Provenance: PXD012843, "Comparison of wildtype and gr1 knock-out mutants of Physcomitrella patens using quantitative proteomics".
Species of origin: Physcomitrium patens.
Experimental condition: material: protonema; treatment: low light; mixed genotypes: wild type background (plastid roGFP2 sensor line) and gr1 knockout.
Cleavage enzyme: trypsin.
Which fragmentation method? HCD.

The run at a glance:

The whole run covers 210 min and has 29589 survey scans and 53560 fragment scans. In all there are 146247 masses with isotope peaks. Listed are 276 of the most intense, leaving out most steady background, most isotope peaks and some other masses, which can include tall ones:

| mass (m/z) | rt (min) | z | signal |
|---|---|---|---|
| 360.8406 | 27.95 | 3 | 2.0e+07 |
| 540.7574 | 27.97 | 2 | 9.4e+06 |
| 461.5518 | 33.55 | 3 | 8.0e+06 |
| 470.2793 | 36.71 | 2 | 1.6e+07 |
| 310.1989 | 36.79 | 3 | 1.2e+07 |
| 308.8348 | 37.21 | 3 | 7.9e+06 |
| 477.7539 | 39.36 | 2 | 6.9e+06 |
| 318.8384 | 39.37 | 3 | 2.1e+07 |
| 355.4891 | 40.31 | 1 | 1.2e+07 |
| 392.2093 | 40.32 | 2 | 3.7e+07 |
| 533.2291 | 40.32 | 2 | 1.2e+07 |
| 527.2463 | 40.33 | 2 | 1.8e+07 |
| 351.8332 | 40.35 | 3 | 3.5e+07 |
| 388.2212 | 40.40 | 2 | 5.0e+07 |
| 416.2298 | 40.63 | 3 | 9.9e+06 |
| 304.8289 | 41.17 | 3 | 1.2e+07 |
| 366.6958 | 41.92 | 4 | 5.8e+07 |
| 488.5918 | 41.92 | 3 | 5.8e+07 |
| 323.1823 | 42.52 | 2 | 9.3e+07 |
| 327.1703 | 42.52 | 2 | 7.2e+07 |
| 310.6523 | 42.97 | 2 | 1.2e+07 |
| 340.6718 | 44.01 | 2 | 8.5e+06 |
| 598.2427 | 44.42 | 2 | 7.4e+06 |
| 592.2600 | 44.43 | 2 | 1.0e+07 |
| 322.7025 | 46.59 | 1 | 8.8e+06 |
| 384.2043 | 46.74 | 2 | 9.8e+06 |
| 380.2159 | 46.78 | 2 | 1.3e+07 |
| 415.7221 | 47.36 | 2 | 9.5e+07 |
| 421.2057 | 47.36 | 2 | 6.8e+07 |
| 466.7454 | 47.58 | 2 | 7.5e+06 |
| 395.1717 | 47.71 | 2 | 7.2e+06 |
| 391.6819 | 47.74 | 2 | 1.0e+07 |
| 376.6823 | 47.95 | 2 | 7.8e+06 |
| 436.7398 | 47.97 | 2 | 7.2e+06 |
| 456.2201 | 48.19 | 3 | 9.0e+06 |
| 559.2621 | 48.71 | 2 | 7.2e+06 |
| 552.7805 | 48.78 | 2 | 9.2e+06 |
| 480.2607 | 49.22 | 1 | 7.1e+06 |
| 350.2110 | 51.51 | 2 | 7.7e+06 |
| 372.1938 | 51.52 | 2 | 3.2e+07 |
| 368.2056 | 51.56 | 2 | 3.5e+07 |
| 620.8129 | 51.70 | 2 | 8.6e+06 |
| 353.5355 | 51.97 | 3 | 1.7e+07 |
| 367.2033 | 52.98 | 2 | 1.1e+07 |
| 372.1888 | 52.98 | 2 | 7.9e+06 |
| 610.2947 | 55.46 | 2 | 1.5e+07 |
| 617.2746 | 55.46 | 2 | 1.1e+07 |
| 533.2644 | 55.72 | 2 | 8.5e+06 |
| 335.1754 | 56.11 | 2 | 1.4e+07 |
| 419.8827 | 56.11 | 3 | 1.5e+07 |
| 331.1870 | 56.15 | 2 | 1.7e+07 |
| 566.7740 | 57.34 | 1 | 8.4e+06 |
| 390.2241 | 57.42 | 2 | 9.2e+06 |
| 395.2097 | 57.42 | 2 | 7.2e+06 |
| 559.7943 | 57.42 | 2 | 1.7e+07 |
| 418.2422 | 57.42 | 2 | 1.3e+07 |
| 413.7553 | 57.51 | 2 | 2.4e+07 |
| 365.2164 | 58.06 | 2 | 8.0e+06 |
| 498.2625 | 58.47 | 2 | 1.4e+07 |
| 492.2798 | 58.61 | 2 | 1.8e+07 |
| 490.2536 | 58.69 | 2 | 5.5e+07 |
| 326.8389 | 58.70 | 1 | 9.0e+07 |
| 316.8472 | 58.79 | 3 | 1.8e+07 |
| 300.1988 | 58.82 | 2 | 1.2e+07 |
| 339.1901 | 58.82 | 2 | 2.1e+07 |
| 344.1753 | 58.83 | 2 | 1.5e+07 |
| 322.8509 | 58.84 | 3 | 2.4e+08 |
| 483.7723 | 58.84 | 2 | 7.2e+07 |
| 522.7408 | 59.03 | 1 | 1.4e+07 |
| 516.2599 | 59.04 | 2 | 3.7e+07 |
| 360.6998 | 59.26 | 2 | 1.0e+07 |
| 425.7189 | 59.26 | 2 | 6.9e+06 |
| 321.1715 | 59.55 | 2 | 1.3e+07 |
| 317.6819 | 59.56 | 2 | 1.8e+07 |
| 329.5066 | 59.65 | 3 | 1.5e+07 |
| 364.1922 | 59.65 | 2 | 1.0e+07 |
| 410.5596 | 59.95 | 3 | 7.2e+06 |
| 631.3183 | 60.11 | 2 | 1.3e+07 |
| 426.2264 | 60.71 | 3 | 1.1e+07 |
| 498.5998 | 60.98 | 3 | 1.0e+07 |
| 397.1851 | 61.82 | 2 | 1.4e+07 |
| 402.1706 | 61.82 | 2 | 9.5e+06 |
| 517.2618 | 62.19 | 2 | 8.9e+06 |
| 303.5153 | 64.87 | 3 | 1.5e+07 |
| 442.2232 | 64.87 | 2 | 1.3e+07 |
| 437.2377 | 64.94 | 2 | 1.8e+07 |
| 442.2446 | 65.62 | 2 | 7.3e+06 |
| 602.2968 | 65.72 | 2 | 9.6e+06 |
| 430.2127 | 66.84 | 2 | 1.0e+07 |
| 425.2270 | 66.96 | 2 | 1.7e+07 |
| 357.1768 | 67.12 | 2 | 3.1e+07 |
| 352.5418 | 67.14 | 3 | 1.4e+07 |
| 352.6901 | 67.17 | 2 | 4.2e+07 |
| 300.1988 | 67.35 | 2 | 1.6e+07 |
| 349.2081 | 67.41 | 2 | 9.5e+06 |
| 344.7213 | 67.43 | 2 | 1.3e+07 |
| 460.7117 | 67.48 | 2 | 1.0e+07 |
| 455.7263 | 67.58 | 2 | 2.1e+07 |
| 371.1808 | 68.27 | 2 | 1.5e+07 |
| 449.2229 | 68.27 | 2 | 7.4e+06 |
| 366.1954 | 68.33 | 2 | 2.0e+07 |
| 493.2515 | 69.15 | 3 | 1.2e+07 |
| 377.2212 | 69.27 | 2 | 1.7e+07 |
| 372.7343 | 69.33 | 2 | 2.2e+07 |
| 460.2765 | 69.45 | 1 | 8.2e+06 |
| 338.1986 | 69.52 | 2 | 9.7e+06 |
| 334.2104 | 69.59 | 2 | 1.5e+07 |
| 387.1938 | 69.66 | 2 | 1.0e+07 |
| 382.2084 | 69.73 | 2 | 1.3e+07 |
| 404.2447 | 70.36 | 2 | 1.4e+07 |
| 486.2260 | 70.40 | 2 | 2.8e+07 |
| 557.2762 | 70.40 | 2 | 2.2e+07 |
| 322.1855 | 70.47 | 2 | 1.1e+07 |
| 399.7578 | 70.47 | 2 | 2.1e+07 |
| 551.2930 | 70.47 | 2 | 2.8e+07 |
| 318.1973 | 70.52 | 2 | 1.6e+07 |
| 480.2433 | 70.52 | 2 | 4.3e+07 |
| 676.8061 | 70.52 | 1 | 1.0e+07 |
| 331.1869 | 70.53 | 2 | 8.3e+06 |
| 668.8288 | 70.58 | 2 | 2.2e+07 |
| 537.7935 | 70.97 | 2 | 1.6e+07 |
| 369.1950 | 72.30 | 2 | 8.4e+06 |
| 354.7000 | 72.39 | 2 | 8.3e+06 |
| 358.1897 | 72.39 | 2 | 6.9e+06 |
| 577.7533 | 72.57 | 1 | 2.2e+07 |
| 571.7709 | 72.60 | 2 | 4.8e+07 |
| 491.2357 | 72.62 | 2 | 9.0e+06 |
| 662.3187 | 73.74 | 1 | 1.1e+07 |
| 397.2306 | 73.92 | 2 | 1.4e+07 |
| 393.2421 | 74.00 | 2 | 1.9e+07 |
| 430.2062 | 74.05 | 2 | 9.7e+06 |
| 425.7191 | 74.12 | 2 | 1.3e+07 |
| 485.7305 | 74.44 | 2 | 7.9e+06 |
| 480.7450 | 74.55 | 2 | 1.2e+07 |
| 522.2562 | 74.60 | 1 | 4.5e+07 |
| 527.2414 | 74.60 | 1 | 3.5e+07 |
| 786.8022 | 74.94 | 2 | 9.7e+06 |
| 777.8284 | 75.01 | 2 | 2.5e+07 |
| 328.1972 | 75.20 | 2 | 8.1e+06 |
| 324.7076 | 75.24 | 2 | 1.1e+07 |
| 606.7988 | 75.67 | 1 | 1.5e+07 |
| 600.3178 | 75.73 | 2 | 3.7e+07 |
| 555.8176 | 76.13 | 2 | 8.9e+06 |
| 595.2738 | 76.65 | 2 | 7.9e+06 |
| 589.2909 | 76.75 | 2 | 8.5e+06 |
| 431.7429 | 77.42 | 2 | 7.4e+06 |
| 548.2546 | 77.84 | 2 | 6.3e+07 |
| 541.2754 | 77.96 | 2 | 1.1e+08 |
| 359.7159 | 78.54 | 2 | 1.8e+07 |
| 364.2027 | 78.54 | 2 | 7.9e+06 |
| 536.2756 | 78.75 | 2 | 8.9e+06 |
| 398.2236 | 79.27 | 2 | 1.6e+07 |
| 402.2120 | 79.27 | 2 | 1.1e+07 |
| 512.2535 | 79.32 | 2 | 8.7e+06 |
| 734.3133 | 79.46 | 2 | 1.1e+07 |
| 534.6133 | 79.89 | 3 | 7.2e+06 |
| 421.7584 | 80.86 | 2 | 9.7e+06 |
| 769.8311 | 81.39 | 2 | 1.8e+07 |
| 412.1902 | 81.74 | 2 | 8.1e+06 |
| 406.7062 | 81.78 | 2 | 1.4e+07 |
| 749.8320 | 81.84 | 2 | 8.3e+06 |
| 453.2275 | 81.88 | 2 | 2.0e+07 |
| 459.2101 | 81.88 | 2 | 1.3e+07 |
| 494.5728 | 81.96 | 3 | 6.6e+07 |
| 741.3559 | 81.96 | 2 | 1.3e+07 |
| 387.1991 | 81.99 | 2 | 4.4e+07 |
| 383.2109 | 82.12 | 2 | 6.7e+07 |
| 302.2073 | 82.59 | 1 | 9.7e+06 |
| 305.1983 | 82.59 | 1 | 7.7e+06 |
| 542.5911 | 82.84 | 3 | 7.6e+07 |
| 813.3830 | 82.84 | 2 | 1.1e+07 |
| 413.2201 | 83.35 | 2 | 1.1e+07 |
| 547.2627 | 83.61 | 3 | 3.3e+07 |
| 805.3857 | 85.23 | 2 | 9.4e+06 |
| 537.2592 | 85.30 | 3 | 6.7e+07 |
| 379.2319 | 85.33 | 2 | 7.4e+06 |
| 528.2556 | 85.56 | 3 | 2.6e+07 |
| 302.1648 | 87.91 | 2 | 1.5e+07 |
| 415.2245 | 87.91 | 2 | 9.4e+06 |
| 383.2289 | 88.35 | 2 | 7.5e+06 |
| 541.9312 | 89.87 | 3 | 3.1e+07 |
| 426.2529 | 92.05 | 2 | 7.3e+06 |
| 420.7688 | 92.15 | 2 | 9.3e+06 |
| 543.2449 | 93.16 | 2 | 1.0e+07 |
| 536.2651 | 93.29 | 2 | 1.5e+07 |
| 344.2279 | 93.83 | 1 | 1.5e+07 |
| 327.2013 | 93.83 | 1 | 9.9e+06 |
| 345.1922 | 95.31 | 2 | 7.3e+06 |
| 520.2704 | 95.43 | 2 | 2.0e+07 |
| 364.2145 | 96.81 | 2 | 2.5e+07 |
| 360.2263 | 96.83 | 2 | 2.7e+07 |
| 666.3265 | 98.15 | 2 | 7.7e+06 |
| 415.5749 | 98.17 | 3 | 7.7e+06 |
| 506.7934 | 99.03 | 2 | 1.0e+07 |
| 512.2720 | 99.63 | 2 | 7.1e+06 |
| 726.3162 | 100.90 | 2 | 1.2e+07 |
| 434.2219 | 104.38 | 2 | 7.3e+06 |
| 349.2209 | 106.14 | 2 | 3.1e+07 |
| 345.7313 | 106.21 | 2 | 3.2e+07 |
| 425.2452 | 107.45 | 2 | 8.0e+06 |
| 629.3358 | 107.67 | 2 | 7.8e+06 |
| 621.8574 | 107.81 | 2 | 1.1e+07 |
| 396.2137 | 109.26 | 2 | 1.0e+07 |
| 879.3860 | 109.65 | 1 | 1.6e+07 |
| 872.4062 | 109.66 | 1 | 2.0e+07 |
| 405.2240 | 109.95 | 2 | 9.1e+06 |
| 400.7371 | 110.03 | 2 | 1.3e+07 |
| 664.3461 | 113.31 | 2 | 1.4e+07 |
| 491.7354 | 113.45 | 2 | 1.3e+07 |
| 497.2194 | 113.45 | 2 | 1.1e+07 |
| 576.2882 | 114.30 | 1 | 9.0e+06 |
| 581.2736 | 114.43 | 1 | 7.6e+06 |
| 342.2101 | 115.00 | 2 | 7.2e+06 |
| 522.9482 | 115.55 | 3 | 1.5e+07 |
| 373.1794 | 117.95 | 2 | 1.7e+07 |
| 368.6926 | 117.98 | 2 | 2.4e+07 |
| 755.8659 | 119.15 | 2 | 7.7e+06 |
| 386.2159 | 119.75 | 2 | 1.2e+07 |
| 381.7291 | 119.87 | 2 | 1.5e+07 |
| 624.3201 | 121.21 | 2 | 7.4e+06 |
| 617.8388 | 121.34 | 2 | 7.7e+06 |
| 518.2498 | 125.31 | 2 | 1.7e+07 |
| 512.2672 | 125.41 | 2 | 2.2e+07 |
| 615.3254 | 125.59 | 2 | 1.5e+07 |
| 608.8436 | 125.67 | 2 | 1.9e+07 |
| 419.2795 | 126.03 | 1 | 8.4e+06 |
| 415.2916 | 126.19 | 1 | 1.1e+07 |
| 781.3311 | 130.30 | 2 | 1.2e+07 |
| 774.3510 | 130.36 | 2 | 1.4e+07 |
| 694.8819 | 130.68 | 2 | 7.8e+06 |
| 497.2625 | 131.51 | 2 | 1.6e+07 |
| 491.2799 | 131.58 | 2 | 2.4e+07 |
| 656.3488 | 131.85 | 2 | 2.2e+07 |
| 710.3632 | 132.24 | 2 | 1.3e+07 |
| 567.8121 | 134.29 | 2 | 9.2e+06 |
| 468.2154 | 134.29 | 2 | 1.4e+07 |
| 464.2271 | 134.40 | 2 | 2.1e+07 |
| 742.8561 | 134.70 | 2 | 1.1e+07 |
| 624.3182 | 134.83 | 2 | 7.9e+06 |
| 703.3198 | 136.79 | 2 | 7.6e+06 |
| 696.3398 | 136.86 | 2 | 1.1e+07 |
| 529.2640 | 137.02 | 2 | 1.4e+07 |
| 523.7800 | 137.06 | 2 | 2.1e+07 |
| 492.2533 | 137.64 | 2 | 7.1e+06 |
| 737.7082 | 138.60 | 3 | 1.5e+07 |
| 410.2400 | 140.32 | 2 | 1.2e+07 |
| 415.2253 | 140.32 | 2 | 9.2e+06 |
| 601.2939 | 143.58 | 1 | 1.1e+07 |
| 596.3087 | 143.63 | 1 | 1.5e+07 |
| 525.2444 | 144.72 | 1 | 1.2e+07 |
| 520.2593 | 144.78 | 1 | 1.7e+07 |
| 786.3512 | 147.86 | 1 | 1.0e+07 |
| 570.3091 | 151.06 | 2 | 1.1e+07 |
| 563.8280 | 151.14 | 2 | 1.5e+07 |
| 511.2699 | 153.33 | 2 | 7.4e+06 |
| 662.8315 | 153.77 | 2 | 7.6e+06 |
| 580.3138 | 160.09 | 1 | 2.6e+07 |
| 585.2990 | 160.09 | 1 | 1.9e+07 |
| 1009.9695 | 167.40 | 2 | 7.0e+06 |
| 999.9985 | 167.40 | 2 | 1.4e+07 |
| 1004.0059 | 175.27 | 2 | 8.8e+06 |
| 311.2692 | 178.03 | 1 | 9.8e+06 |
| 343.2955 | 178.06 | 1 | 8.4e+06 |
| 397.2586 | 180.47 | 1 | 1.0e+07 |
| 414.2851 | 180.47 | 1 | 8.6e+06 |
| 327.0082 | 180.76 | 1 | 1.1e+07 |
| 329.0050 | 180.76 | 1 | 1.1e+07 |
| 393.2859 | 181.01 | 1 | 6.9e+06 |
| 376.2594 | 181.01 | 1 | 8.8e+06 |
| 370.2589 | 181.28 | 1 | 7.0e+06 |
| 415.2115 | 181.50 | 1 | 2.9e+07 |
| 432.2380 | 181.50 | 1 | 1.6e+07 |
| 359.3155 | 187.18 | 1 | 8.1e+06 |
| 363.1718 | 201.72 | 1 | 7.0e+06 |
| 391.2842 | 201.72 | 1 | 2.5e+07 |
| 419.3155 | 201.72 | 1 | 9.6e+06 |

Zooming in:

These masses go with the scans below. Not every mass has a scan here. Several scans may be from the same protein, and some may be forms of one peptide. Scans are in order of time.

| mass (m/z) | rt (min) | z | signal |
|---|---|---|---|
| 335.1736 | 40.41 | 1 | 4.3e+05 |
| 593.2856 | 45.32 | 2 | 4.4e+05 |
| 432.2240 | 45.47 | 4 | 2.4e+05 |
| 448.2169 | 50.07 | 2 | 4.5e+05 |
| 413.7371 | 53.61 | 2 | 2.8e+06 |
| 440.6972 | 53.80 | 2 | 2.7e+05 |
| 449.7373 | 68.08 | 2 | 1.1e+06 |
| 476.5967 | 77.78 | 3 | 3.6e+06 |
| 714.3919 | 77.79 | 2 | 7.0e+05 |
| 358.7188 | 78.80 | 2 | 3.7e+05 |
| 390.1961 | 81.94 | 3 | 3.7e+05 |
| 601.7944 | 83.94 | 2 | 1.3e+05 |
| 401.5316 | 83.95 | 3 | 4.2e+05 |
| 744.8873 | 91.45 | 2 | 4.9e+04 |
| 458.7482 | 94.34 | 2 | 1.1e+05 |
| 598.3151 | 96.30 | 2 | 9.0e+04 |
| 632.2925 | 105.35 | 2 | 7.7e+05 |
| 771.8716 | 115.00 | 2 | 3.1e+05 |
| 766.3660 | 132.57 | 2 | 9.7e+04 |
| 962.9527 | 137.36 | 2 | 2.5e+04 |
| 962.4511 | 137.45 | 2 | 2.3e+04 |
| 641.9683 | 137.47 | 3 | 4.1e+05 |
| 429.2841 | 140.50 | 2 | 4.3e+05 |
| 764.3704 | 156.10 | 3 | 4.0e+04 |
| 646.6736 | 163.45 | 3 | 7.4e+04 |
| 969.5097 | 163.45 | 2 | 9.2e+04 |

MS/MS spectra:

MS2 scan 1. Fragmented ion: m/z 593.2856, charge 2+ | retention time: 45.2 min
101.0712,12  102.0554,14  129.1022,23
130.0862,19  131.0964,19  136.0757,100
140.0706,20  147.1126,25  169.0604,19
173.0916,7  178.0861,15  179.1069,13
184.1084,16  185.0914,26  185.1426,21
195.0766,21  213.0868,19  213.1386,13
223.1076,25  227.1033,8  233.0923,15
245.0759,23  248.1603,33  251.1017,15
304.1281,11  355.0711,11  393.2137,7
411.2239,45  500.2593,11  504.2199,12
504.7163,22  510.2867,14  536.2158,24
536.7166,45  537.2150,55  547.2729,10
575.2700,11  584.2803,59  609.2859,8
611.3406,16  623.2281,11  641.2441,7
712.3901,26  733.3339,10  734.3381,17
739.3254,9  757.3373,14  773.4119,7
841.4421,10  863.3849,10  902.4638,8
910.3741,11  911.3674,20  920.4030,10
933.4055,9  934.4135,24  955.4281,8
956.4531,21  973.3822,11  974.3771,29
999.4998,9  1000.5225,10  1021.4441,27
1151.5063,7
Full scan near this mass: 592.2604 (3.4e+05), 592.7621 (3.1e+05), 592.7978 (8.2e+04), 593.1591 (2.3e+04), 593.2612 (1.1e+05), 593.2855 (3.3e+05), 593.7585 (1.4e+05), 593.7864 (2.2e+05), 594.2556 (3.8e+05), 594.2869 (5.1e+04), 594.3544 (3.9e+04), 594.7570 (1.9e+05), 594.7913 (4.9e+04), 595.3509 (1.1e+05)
Top hit: QTDETTVYTK - 0.99
From: Hydroperoxide lyase (hpl, Q8L6G1)
Peaks accounted for: {"a1": 101.0712, "E immonium": 102.0554, "y1-H2O": 129.1022, "y1-NH3": 130.0862, "Y immonium": 136.0757, "y1": 147.1126, "b2-NH3": 213.0868, "y2": 248.1603, "y3-H2O": 393.2137, "y3": 411.2239, "y4": 510.2867, "parent-H2O++": 584.2803, "y5": 611.3406, "y6": 712.3901, "b7-H2O": 757.3373, "y7": 841.4421, "b8-H2O": 920.4030, "y8": 956.4531, "b9-H2O": 1021.4441}

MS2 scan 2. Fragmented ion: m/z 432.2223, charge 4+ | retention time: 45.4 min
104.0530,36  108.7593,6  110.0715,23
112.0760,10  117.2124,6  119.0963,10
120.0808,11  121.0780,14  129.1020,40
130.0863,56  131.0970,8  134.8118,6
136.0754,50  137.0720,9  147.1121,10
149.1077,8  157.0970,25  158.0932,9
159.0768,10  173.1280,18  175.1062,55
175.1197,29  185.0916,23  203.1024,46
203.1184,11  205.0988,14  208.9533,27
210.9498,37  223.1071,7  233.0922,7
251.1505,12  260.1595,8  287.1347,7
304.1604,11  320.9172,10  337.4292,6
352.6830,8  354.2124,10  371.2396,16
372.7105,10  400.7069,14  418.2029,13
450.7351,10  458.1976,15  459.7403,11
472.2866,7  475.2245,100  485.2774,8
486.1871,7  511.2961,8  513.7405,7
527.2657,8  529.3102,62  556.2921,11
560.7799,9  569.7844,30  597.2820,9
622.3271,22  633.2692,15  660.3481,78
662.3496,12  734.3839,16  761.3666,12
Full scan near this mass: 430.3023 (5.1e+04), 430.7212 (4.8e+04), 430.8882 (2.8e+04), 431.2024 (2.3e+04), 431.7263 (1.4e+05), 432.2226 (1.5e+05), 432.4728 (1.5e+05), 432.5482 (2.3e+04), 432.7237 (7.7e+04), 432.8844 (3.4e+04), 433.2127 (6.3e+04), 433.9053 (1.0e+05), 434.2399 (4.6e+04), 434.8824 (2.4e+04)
Top hit: KHVEHISSYGLGNER - 0.99
From: glutamine synthetase (LOC112273274, A0A2K1IW52)
Peaks accounted for: {"H immonium": 110.0715, "Y immonium": 136.0754, "y1-NH3": 158.0932, "y1": 175.1197, "y2-NH3": 287.1347, "y2": 304.1604, "b6++": 372.7105, "y3": 418.2029, "b8-H2O++": 450.7351, "y4-NH3": 458.1976, "b8++": 459.7403, "y4": 475.2245, "b10-H2O++": 560.7799, "b10++": 569.7844}

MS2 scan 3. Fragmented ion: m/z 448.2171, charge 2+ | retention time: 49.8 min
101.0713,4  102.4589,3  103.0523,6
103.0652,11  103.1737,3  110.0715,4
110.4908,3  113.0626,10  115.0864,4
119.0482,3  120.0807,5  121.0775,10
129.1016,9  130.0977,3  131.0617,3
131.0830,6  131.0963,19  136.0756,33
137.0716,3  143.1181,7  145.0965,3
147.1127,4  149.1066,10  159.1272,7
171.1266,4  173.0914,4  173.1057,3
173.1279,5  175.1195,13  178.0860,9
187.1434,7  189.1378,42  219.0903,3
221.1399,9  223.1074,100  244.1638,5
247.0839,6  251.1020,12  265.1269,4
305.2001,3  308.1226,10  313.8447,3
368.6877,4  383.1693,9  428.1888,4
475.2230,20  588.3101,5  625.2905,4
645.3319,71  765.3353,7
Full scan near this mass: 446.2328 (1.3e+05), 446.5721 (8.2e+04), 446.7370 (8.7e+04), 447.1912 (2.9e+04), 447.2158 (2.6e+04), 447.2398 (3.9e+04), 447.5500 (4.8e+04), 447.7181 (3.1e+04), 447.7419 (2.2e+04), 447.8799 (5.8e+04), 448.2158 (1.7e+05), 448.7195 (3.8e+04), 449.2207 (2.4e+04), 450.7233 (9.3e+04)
Top hit: SYGLGNER - 0.95
From: glutamine synthetase (LOC112273274, A0A2K1IW52)
Peaks accounted for: {"Y immonium": 136.0756, "y1": 175.1195, "a2": 223.1074, "b2": 251.1020, "b3": 308.1226, "y4": 475.2230, "y5": 588.3101, "y6": 645.3319}

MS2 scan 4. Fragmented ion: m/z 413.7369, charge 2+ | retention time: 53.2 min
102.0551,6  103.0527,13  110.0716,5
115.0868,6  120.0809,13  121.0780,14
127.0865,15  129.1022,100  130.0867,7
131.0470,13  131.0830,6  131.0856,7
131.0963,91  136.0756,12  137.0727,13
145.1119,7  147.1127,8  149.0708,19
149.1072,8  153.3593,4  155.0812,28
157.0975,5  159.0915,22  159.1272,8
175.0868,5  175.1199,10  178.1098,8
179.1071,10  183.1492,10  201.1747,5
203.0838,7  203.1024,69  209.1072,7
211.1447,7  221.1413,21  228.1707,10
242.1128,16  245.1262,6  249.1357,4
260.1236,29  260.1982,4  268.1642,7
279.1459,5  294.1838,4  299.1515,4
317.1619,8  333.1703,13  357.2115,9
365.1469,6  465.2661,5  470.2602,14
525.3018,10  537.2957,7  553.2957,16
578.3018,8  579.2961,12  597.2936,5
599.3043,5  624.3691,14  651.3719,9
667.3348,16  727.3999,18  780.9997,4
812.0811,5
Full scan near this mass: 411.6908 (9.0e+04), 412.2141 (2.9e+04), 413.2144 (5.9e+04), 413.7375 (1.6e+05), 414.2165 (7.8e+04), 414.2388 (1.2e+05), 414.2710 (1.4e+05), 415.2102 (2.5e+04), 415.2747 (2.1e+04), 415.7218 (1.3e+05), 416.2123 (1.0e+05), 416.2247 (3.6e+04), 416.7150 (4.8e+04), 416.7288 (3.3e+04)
Top hit: VKEPLGPS - 0.98
From: Photosystem II 10 kDa polypeptide, chloroplastic (LOC112282976, A9S1D9)
Peaks accounted for: {"E immonium": 102.0551, "y2": 203.1024, "b2-NH3": 211.1447, "b2": 228.1707, "y3-H2O": 242.1128, "y3": 260.1236, "int(PLG)": 268.1642, "b3": 357.2115, "y5": 470.2602, "y6": 599.3043, "b6": 624.3691, "y7": 727.3999}

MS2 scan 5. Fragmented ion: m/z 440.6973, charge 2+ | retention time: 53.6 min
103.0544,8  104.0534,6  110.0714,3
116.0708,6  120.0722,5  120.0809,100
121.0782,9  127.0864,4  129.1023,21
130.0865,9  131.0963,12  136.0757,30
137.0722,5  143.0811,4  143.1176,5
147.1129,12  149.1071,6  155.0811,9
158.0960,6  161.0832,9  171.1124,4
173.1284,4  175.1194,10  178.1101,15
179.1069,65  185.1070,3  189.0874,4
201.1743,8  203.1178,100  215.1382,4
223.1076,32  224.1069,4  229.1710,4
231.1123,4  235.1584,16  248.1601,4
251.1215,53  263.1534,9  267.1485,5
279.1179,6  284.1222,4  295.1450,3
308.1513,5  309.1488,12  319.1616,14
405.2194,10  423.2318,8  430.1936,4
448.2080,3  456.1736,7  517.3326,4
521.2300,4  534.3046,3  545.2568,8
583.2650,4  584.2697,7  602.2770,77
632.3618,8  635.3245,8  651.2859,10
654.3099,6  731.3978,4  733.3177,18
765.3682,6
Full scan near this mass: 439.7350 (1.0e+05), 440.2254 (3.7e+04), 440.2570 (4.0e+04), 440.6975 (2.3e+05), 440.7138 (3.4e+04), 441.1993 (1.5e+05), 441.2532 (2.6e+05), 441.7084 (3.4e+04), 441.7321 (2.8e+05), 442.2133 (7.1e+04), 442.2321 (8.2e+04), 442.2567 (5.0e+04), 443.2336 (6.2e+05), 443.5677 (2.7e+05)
Top hit: FMGPEGDK - 0.99
From: Hydroperoxide lyase (hpl, Q8L6G1)
Peaks accounted for: {"M immonium": 104.0534, "F immonium": 120.0809, "y1-H2O": 129.1023, "y1-NH3": 130.0865, "y1": 147.1129, "a2": 251.1215, "b2": 279.1179, "int(GPE)": 284.1222, "y3": 319.1616, "y4-H2O": 430.1936, "y4": 448.2080, "y5": 545.2568, "y6-H2O": 584.2697, "y6": 602.2770, "y7": 733.3177}

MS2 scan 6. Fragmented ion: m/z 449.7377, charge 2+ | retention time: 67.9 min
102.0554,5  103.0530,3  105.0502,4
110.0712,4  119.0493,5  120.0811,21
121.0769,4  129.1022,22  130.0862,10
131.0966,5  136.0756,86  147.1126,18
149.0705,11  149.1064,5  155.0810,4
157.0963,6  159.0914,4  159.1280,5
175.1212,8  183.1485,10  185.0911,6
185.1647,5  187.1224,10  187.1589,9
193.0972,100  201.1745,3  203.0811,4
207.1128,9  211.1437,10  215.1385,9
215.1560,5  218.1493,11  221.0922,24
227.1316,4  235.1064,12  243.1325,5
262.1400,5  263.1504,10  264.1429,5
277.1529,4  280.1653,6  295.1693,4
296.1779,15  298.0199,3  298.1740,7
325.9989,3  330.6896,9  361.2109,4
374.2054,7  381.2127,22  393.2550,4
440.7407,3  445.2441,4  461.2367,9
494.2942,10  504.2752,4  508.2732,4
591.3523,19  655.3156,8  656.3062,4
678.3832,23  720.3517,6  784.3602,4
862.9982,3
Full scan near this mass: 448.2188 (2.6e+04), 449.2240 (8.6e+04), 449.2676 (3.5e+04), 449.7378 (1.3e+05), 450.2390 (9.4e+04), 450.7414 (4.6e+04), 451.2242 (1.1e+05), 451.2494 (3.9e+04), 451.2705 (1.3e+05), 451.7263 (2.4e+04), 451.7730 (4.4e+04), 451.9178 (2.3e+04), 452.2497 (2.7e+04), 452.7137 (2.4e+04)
Top hit: GYSPIYAK - 0.99
From: Photosystem II 10 kDa polypeptide, chloroplastic (LOC112282976, A9S1D9)
Peaks accounted for: {"y1-H2O": 129.1022, "y1-NH3": 130.0862, "Y immonium": 136.0756, "y1": 147.1126, "int(SP-CO)": 157.0963, "int(PI-CO)": 183.1485, "int(SP)": 185.0911, "a2": 193.0972, "b2-H2O": 203.0811, "int(YA-CO)": 207.1128, "int(PI)": 211.1437, "y2": 218.1493, "b2": 221.0922, "int(YA)": 235.1064, "int(IY)": 277.1529, "int(SPI-H2O)": 280.1653, "y5++": 296.1779, "int(SPI)": 298.1740, "y6-H2O++": 330.6896, "int(PIY)": 374.2054, "y3": 381.2127, "int(PIYA)": 445.2441, "int(YSPI)": 461.2367, "y4": 494.2942, "y5": 591.3523, "y6": 678.3832}

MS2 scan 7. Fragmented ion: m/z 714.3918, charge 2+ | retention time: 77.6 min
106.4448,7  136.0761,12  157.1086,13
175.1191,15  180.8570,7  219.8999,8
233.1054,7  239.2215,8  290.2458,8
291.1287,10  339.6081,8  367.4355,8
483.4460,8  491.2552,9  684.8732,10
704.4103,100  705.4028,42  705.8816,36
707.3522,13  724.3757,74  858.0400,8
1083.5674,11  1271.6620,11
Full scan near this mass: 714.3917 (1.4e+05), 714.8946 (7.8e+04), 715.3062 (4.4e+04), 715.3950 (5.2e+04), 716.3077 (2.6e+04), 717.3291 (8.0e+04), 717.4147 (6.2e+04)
Top hit: RPAANVDPYVVAR - 0.90
From: glutamine synthetase (LOC112273274, A0A2K1IW52)
Peaks accounted for: {"Y immonium": 136.0761, "y1-H2O": 157.1086, "y1": 175.1191, "y6": 704.4103, "parent-NH3++": 705.8816, "b7-NH3": 707.3522, "b7": 724.3757, "b10": 1083.5674}

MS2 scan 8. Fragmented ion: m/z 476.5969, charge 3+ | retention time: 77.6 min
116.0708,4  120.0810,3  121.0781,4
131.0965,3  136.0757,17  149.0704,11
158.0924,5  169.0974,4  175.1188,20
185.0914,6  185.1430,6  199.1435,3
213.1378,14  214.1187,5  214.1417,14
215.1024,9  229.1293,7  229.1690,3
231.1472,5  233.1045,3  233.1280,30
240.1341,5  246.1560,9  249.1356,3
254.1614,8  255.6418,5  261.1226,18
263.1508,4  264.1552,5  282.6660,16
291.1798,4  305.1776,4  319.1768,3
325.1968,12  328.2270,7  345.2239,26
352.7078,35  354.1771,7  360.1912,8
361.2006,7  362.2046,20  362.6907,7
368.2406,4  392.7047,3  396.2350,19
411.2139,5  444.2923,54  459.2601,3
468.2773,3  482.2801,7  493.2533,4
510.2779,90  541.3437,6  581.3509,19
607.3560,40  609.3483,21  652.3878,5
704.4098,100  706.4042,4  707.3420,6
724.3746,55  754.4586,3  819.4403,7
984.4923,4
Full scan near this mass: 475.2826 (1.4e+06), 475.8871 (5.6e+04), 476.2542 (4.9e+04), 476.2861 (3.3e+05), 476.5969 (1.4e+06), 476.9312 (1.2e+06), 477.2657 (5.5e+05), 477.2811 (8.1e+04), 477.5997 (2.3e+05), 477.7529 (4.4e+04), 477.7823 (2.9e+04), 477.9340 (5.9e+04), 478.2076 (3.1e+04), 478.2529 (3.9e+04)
Same neutral mass as scan 7, at another charge and at about the same time. Recurring here: scan 7's b7, y1 and y6.
Top hit: RPAANVDPYVVAR - 0.99
From: glutamine synthetase (LOC112273274, A0A2K1IW52)
Peaks accounted for: {"Y immonium": 136.0757, "y1-NH3": 158.0924, "int(PA)": 169.0974, "y1": 175.1188, "int(VV)": 199.1435, "int(NV)": 214.1187, "int(VD)": 215.1024, "y2-NH3": 229.1293, "int(PY-CO)": 233.1280, "int(PAA)": 240.1341, "y2": 246.1560, "b2": 254.1614, "b5++": 255.6418, "int(PY)": 261.1226, "b6++": 305.1776, "b3": 325.1968, "y3": 345.2239, "y6++": 352.7078, "b7-NH3++": 354.1771, "int(PYV)": 360.1912, "int(YVV)": 362.2046, "b7++": 362.6907, "a4": 368.2406, "b4": 396.2350, "b8++": 411.2139, "y4": 444.2923, "int(PYVV)": 459.2601, "a5": 482.2801, "b5-NH3": 493.2533, "b5": 510.2779, "a6": 581.3509, "y5": 607.3560, "b6": 609.3483, "y6": 704.4098, "b7-NH3": 707.3420, "b7": 724.3746, "y7": 819.4403, "b9": 984.4923}

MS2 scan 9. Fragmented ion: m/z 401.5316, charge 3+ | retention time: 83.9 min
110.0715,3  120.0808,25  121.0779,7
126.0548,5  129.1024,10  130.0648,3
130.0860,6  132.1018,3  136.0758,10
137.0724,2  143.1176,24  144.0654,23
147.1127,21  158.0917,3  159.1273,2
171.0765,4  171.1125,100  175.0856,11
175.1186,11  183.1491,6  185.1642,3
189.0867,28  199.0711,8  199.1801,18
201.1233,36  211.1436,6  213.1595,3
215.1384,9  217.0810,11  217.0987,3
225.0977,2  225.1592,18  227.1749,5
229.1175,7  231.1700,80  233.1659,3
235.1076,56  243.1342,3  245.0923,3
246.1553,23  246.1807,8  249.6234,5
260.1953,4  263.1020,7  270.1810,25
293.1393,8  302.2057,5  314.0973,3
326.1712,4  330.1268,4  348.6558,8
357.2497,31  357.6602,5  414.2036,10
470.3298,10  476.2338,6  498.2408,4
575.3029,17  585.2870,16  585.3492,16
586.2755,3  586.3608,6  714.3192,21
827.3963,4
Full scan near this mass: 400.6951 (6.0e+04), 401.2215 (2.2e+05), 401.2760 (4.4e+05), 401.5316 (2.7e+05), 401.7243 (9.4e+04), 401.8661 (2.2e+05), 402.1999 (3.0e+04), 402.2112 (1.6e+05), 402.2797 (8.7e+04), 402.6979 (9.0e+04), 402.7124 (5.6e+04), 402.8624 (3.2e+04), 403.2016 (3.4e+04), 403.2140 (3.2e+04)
Top hit: DFIIESHDAR - 0.99
From: Hydroperoxide lyase (hpl, Q8L6G1)
Peaks accounted for: {"H immonium": 110.0715, "F immonium": 120.0808, "y1-NH3": 158.0917, "y1": 175.1186, "a2": 235.1076, "b2-H2O": 245.0923, "y2": 246.1553, "y4++": 249.6234, "b2": 263.1020, "y5++": 293.1393, "y6-H2O++": 348.6558, "y6++": 357.6602, "y7++": 414.2036, "y4": 498.2408, "y6": 714.3192, "y7": 827.3963}

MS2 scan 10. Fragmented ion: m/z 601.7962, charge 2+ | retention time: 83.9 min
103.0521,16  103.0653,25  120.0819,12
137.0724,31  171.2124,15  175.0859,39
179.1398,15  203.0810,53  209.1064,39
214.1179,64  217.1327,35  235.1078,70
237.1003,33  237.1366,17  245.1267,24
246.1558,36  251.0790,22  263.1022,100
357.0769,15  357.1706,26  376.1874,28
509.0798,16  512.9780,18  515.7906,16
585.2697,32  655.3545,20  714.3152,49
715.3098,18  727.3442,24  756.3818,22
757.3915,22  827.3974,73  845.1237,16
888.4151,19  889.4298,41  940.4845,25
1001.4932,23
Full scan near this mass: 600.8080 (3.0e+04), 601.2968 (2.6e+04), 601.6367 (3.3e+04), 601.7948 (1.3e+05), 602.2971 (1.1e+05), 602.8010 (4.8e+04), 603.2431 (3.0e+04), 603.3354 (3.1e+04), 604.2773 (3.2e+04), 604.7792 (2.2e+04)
The same neutral mass as scan 9, in a different charge state and at about the same time. The peaks in common include scan 9's b2, y2, y6 and y7.
Top hit: DFIIESHDAR - 0.99
From: Hydroperoxide lyase (hpl, Q8L6G1)
Peaks accounted for: {"F immonium": 120.0819, "a2": 235.1078, "y2": 246.1558, "b2": 263.1022, "b3": 376.1874, "y5": 585.2697, "y6": 714.3152, "y7": 827.3974, "y8": 940.4845}

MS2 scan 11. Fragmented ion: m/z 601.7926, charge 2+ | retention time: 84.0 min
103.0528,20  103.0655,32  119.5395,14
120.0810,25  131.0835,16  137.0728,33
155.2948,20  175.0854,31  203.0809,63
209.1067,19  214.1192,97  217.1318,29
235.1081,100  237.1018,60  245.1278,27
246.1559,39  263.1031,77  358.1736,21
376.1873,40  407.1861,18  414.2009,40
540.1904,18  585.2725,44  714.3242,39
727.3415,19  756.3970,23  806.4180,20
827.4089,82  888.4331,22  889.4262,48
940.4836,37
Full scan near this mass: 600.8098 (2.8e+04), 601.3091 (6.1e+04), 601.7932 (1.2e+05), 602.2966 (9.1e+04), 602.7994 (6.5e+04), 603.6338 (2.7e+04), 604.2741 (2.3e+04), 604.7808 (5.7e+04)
The same neutral mass as scan 9, at another charge and at about the same time. Recurring here: scan 9's b2, y2, y6, y7 and y7++.
Top hit: DFIIESHDAR - 0.99
From: Hydroperoxide lyase (hpl, Q8L6G1)
Peaks accounted for: {"F immonium": 120.0810, "a2": 235.1081, "y2": 246.1559, "b2": 263.1031, "b3-H2O": 358.1736, "b3": 376.1873, "y7++": 414.2009, "y5": 585.2725, "y6": 714.3242, "y7": 827.4089, "y8": 940.4836}

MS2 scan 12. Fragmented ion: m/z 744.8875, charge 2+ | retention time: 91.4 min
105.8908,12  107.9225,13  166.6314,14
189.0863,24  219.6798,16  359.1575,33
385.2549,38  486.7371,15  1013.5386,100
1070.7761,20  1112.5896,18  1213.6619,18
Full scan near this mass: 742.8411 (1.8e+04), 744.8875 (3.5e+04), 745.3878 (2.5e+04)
Top hit: STSTVGQESNLPLR - 0.90
From: Hydroperoxide lyase (hpl, Q8L6G1)
Peaks accounted for: {"b2": 189.0863, "b4-H2O": 359.1575, "y3": 385.2549, "y9": 1013.5386, "y10": 1112.5896, "y11": 1213.6619}

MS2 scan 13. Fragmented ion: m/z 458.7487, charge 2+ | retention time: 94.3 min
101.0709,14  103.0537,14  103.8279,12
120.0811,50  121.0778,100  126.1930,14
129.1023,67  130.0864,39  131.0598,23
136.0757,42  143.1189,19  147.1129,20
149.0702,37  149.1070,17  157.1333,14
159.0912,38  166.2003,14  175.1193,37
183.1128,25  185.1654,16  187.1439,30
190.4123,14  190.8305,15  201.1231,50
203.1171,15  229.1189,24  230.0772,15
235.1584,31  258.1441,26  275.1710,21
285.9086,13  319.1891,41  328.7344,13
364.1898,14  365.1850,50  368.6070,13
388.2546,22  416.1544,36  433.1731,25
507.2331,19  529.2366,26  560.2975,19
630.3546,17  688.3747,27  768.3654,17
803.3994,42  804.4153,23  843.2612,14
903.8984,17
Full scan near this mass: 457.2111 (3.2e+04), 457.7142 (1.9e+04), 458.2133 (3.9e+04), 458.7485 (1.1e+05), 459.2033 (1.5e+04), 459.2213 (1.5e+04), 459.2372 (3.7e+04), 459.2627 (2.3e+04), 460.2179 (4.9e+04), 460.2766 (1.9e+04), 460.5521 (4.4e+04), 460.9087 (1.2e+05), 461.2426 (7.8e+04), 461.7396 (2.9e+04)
Top hit: LDNWLQK - 0.98
From: PCI domain-containing protein (LOC112292913, A9SCR8)
Peaks accounted for: {"Q immonium": 101.0709, "y1-H2O": 129.1023, "y1-NH3": 130.0864, "y1": 147.1129, "W immonium": 159.0912, "a2": 201.1231, "b2": 229.1189, "y2-NH3": 258.1441, "y2": 275.1710, "y3": 388.2546, "int(DNW)": 416.1544, "b4": 529.2366, "y5": 688.3747, "y6": 803.3994}

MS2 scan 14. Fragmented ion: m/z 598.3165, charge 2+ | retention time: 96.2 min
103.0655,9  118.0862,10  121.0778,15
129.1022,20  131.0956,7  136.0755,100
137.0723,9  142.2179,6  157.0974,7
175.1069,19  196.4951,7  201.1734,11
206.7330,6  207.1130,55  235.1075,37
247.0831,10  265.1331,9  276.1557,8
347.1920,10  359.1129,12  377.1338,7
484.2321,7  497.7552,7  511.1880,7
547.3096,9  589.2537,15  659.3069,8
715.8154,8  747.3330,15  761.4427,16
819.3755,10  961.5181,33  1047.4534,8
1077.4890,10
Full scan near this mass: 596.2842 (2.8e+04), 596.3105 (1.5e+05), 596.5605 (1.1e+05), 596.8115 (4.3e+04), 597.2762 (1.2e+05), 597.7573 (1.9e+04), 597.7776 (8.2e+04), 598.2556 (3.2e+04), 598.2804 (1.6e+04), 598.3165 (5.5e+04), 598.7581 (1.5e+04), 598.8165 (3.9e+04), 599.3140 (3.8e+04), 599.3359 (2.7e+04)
Top hit: YAAETLSIAEK - 0.99
From: Hydroperoxide lyase (hpl, Q8L6G1)
Peaks accounted for: {"y1-H2O": 129.1022, "Y immonium": 136.0755, "a2": 207.1130, "b2": 235.1075, "y2": 276.1557, "y3": 347.1920, "y5": 547.3096, "y7": 761.4427, "y9": 961.5181}

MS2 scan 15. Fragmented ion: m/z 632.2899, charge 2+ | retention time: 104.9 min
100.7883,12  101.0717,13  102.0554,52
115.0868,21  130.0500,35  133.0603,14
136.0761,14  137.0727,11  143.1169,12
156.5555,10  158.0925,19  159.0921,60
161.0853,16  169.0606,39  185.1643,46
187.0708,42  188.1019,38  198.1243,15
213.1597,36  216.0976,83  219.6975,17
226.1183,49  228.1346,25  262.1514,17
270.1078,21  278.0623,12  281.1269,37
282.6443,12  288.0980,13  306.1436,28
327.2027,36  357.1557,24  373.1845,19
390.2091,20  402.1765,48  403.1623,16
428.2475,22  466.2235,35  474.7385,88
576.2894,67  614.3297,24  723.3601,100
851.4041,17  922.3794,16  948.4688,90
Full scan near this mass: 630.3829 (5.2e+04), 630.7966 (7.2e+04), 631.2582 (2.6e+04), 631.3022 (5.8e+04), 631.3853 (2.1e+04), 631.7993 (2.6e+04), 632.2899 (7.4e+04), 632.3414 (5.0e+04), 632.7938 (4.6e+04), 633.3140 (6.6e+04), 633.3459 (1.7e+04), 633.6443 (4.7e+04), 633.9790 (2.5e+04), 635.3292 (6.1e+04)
Top hit: EGEPQFWQSR - 0.99
From: Hydroperoxide lyase (hpl, Q8L6G1)
Peaks accounted for: {"Q immonium": 101.0717, "a1": 102.0554, "y1-NH3": 158.0925, "W immonium": 159.0921, "b2-H2O": 169.0606, "b2": 187.0708, "int(QS-CO)": 188.1019, "int(PQ-CO)": 198.1243, "int(QS)": 216.0976, "int(PQ)": 226.1183, "y2": 262.1514, "y3-NH3": 373.1845, "y3": 390.2091, "int(WQS)": 402.1765, "y7-NH3++": 466.2235, "y7++": 474.7385, "y4": 576.2894, "y5": 723.3601, "y7": 948.4688}

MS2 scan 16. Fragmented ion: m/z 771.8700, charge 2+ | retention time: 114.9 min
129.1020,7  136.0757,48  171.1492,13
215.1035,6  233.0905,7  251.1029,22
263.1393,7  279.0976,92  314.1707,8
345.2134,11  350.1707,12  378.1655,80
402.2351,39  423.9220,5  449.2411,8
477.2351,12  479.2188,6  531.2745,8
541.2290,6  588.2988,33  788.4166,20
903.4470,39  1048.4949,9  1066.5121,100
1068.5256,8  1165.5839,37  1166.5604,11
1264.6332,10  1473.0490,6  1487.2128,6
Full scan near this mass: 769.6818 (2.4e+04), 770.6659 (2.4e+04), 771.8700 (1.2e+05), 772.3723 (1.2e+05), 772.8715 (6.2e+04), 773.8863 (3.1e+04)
Top hit: YDVVYDTVGEGPTK - 0.99
From: Enoyl reductase (ER) domain-containing protein (LOC112279286, A0A7I4DHT4)
Peaks accounted for: {"y1-H2O": 129.1020, "Y immonium": 136.0757, "int(DV)": 215.1035, "a2": 251.1029, "int(VY)": 263.1393, "b2": 279.0976, "int(DVV)": 314.1707, "y3": 345.2134, "a3": 350.1707, "b3": 378.1655, "y4": 402.2351, "a4": 449.2411, "b4": 477.2351, "y5": 531.2745, "y6": 588.2988, "y8": 788.4166, "y9": 903.4470, "y10-H2O": 1048.4949, "y10": 1066.5121, "y11": 1165.5839, "y12": 1264.6332}

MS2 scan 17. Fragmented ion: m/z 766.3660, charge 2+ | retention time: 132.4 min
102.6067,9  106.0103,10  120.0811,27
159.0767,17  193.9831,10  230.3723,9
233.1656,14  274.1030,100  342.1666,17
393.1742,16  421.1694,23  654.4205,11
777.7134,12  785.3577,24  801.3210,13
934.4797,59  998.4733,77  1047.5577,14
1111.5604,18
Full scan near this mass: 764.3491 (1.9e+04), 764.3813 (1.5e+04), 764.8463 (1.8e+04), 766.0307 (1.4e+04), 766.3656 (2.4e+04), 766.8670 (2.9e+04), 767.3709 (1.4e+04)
Top hit: TGDFLGGVNYM[+15.9949]VSR - 0.90
From: Hydroperoxide lyase (hpl, Q8L6G1)
Peaks accounted for: {"F immonium": 120.0811, "b2": 159.0767, "b3": 274.1030, "a4": 393.1742, "b4": 421.1694, "y6": 785.3577, "y9-CH4SO": 934.4797, "y9": 998.4733, "y10-CH4SO": 1047.5577, "y10": 1111.5604}

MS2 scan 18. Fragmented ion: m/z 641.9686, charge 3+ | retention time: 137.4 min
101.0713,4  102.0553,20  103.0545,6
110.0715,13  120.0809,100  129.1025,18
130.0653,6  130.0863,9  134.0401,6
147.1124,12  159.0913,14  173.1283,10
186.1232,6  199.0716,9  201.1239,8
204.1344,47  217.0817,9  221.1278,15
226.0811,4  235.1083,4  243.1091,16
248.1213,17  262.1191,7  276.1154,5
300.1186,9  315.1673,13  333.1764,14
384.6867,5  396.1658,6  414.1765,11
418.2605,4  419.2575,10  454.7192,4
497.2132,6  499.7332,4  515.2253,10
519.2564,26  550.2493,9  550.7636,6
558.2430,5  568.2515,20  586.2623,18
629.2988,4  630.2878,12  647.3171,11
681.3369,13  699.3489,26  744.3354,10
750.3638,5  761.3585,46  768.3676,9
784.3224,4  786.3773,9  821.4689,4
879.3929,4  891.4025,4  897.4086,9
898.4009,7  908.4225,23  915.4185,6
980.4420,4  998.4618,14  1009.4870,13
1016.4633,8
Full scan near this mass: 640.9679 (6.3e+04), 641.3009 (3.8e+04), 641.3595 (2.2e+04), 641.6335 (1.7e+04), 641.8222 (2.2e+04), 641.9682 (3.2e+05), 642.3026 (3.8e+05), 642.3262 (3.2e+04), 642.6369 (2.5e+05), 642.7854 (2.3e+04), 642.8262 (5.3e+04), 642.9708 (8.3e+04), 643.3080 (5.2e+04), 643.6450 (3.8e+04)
Top hit: EFHTAISETFNQWEGK - 0.99
From: Hydroperoxide lyase (hpl, Q8L6G1)
Peaks accounted for: {"Q immonium": 101.0713, "a1": 102.0553, "H immonium": 110.0715, "F immonium": 120.0809, "y1-H2O": 129.1025, "y1-NH3": 130.0863, "y1": 147.1124, "W immonium": 159.0913, "int(IS-CO)": 173.1283, "y2-H2O": 186.1232, "int(SE-H2O)": 199.0716, "int(IS)": 201.1239, "y2": 204.1344, "int(SE)": 217.0817, "int(NQ)": 243.1091, "int(FN)": 262.1191, "y3-H2O": 315.1673, "y3": 333.1764, "b7-H2O++": 384.6867, "b3-H2O": 396.1658, "b3": 414.1765, "y7++": 454.7192, "b4-H2O": 497.2132, "b9-H2O++": 499.7332, "b4": 515.2253, "y4": 519.2564, "b5-H2O": 568.2515, "b5": 586.2623, "y5-H2O": 629.2988, "y5-NH3": 630.2878, "y5": 647.3171, "b6-H2O": 681.3369, "b6": 699.3489, "y6-NH3": 744.3354, "y6": 761.3585, "b7-H2O": 768.3676, "b7": 786.3773, "y7-NH3": 891.4025, "b8-H2O": 897.4086, "y7": 908.4225, "b8": 915.4185, "b9-H2O": 998.4618, "y8": 1009.4870, "b9": 1016.4633}

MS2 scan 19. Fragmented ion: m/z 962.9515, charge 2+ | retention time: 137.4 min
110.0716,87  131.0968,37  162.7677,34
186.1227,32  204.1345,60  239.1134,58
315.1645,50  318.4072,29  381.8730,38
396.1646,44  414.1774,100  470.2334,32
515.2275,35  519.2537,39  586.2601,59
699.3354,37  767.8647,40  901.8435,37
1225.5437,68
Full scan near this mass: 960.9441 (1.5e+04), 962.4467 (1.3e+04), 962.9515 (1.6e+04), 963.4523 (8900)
Top hit: EFHTAISETFNQWEGK with an M+1 precursor - 0.90
From: Hydroperoxide lyase (hpl, Q8L6G1)
Peaks accounted for: {"H immonium": 110.0716, "y2-H2O": 186.1227, "y2": 204.1345, "int(HT)": 239.1134, "y3-H2O": 315.1645, "b3-H2O": 396.1646, "b3": 414.1774, "b4": 515.2275, "y4": 519.2537, "b5": 586.2601, "b6": 699.3354, "y10": 1225.5437}

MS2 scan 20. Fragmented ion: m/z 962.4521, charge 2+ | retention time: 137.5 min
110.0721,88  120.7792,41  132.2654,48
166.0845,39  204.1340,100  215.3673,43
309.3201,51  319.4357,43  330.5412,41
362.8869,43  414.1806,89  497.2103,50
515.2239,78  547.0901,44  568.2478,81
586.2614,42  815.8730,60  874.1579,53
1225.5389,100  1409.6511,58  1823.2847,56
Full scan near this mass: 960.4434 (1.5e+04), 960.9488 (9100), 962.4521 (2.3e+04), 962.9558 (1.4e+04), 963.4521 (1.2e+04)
Same neutral mass as scan 18, in a different charge state and at about the same time. Recurring here: scan 18's b3, b4, b5 and y2.
Top hit: EFHTAISETFNQWEGK - 0.90
From: Hydroperoxide lyase (hpl, Q8L6G1)
Peaks accounted for: {"H immonium": 110.0721, "y2": 204.1340, "b3": 414.1806, "b4-H2O": 497.2103, "b4": 515.2239, "b5-H2O": 568.2478, "b5": 586.2614, "y14-NH3++": 815.8730, "y10": 1225.5389, "y12": 1409.6511}

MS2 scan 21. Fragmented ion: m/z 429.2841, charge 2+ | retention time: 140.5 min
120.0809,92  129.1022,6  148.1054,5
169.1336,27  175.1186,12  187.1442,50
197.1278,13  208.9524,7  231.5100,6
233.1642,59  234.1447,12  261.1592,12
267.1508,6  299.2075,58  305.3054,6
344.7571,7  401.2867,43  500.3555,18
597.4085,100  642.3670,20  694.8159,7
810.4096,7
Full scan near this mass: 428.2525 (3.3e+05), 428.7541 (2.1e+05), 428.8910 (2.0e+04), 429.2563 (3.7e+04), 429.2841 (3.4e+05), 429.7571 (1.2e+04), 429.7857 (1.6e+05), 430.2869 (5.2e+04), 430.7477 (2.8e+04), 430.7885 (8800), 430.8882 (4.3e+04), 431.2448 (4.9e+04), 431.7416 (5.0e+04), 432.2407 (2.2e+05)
Top hit: FLPVILR - 0.95
From: Hydroperoxide lyase (hpl, Q8L6G1)
Peaks accounted for: {"F immonium": 120.0809, "int(PV-CO)": 169.1336, "y1": 175.1186, "int(PV)": 197.1278, "a2": 233.1642, "b2": 261.1592, "y5++": 299.2075, "y3": 401.2867, "y4": 500.3555, "y5": 597.4085}

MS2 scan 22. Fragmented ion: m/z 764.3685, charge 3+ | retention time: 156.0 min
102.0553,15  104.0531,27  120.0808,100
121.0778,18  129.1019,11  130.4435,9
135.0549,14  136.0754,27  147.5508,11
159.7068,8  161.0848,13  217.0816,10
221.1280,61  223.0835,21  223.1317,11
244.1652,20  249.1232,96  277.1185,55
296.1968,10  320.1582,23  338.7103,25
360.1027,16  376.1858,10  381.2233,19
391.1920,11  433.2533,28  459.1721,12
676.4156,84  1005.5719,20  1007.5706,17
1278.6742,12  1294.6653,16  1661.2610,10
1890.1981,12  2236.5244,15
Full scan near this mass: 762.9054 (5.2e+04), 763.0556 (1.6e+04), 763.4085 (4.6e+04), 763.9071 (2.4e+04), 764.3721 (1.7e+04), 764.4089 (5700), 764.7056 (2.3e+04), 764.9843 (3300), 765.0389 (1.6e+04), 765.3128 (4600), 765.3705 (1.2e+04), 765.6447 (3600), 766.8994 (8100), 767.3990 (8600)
Top hit: FEVDDEVYGMTSEIPVVHPK - 0.90
From: Enoyl reductase (ER) domain-containing protein (LOC112279286, A0A7I4DHT4)
Peaks accounted for: {"E immonium": 102.0553, "M immonium": 104.0531, "F immonium": 120.0808, "y1-H2O": 129.1019, "Y immonium": 136.0754, "int(SE)": 217.0816, "y2": 244.1652, "a2": 249.1232, "b2": 277.1185, "int(PVV)": 296.1968, "int(VYG)": 320.1582, "y6++": 338.7103, "int(DDE)": 360.1027, "b3": 376.1858, "y3": 381.2233, "int(PVVH)": 433.2533, "int(EVDD)": 459.1721, "y6": 676.4156, "y9": 1005.5719}

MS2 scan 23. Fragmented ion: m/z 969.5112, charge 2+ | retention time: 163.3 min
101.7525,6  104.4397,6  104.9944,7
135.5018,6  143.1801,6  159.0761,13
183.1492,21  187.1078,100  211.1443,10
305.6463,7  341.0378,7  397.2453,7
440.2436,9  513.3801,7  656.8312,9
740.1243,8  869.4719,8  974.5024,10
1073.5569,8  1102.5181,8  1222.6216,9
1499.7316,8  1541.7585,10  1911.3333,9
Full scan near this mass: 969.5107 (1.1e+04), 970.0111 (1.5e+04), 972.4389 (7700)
Top hit: TGAPIYIEEM[+15.9949]LHVAPIPA - 0.85
From: Hydroperoxide lyase (hpl, Q8L6G1)
Peaks accounted for: {"b2": 159.0761, "int(PI-CO)": 183.1492, "y2": 187.1078, "int(PI)": 211.1443, "y4": 397.2453, "b5": 440.2436, "b9": 974.5024, "y11": 1222.6216, "b14": 1541.7585}

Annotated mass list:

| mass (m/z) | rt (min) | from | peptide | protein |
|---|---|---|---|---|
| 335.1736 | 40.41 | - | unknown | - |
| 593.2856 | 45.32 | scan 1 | QTDETTVYTK | hpl |
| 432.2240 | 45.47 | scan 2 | KHVEHISSYGLGNER | glutamine synthetase (A0A2K1IW52) |
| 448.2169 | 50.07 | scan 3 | SYGLGNER | glutamine synthetase (A0A2K1IW52) |
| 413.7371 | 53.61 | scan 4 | VKEPLGPS | Photosystem II 10 kDa polypeptide, chloroplastic (A9S1D9) |
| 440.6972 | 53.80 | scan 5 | FMGPEGDK | hpl |
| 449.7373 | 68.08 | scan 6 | GYSPIYAK | Photosystem II 10 kDa polypeptide, chloroplastic (A9S1D9) |
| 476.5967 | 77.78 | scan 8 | RPAANVDPYVVAR | glutamine synthetase (A0A2K1IW52) |
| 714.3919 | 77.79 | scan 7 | RPAANVDPYVVAR | glutamine synthetase (A0A2K1IW52) |
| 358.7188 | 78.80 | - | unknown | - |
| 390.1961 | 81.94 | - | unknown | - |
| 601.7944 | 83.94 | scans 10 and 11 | DFIIESHDAR | hpl |
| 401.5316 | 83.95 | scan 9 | DFIIESHDAR | hpl |
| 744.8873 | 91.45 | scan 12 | STSTVGQESNLPLR | hpl |
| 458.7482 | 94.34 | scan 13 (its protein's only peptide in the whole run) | LDNWLQK | PCI domain-containing protein (A9SCR8) (rests on one peptide) |
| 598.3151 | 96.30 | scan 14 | YAAETLSIAEK | hpl |
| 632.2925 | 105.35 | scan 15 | EGEPQFWQSR | hpl |
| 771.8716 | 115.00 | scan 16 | YDVVYDTVGEGPTK | Enoyl reductase (ER) domain-containing protein (A0A7I4DHT4) |
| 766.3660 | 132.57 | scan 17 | TGDFLGGVNYM[+15.9949]VSR | hpl |
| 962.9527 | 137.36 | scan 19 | EFHTAISETFNQWEGK with an M+1 precursor | hpl |
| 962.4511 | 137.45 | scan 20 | EFHTAISETFNQWEGK | hpl |
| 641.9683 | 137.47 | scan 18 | EFHTAISETFNQWEGK | hpl |
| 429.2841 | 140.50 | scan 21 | FLPVILR | hpl |
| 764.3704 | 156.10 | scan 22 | FEVDDEVYGMTSEIPVVHPK | Enoyl reductase (ER) domain-containing protein (A0A7I4DHT4) |
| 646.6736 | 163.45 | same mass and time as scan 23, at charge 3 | TGAPIYIEEM[+15.9949]LHVAPIPA | hpl |
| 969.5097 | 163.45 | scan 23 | TGAPIYIEEM[+15.9949]LHVAPIPA | hpl |

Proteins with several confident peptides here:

- Scans 1, 5, 9, 10, 11, 12, 14, 15, 17, 18, 19, 20, 21 and 23: 10 peptides of Hydroperoxide lyase (hpl, Q8L6G1). These scans cover residues 57-70, 94-103, 199-214, 274-291, 308-318, 345-351, 415-424, 429-442, 459-466 and 478-487 of its 532 residues.
- Scans 2, 3, 7 and 8: 3 peptides of glutamine synthetase (LOC112273274, A0A2K1IW52). These scans cover residues 348-362 and 405-417 of its 426 residues.
- Scans 4 and 6: 2 peptides of Photosystem II 10 kDa polypeptide, chloroplastic (LOC112282976, A9S1D9). These scans cover residues 46-53 and 87-94 of its 137 residues.
- Scans 16 and 22: 2 peptides of Enoyl reductase (ER) domain-containing protein (LOC112279286, A0A7I4DHT4). These scans cover residues 230-249 and 363-376 of its 457 residues.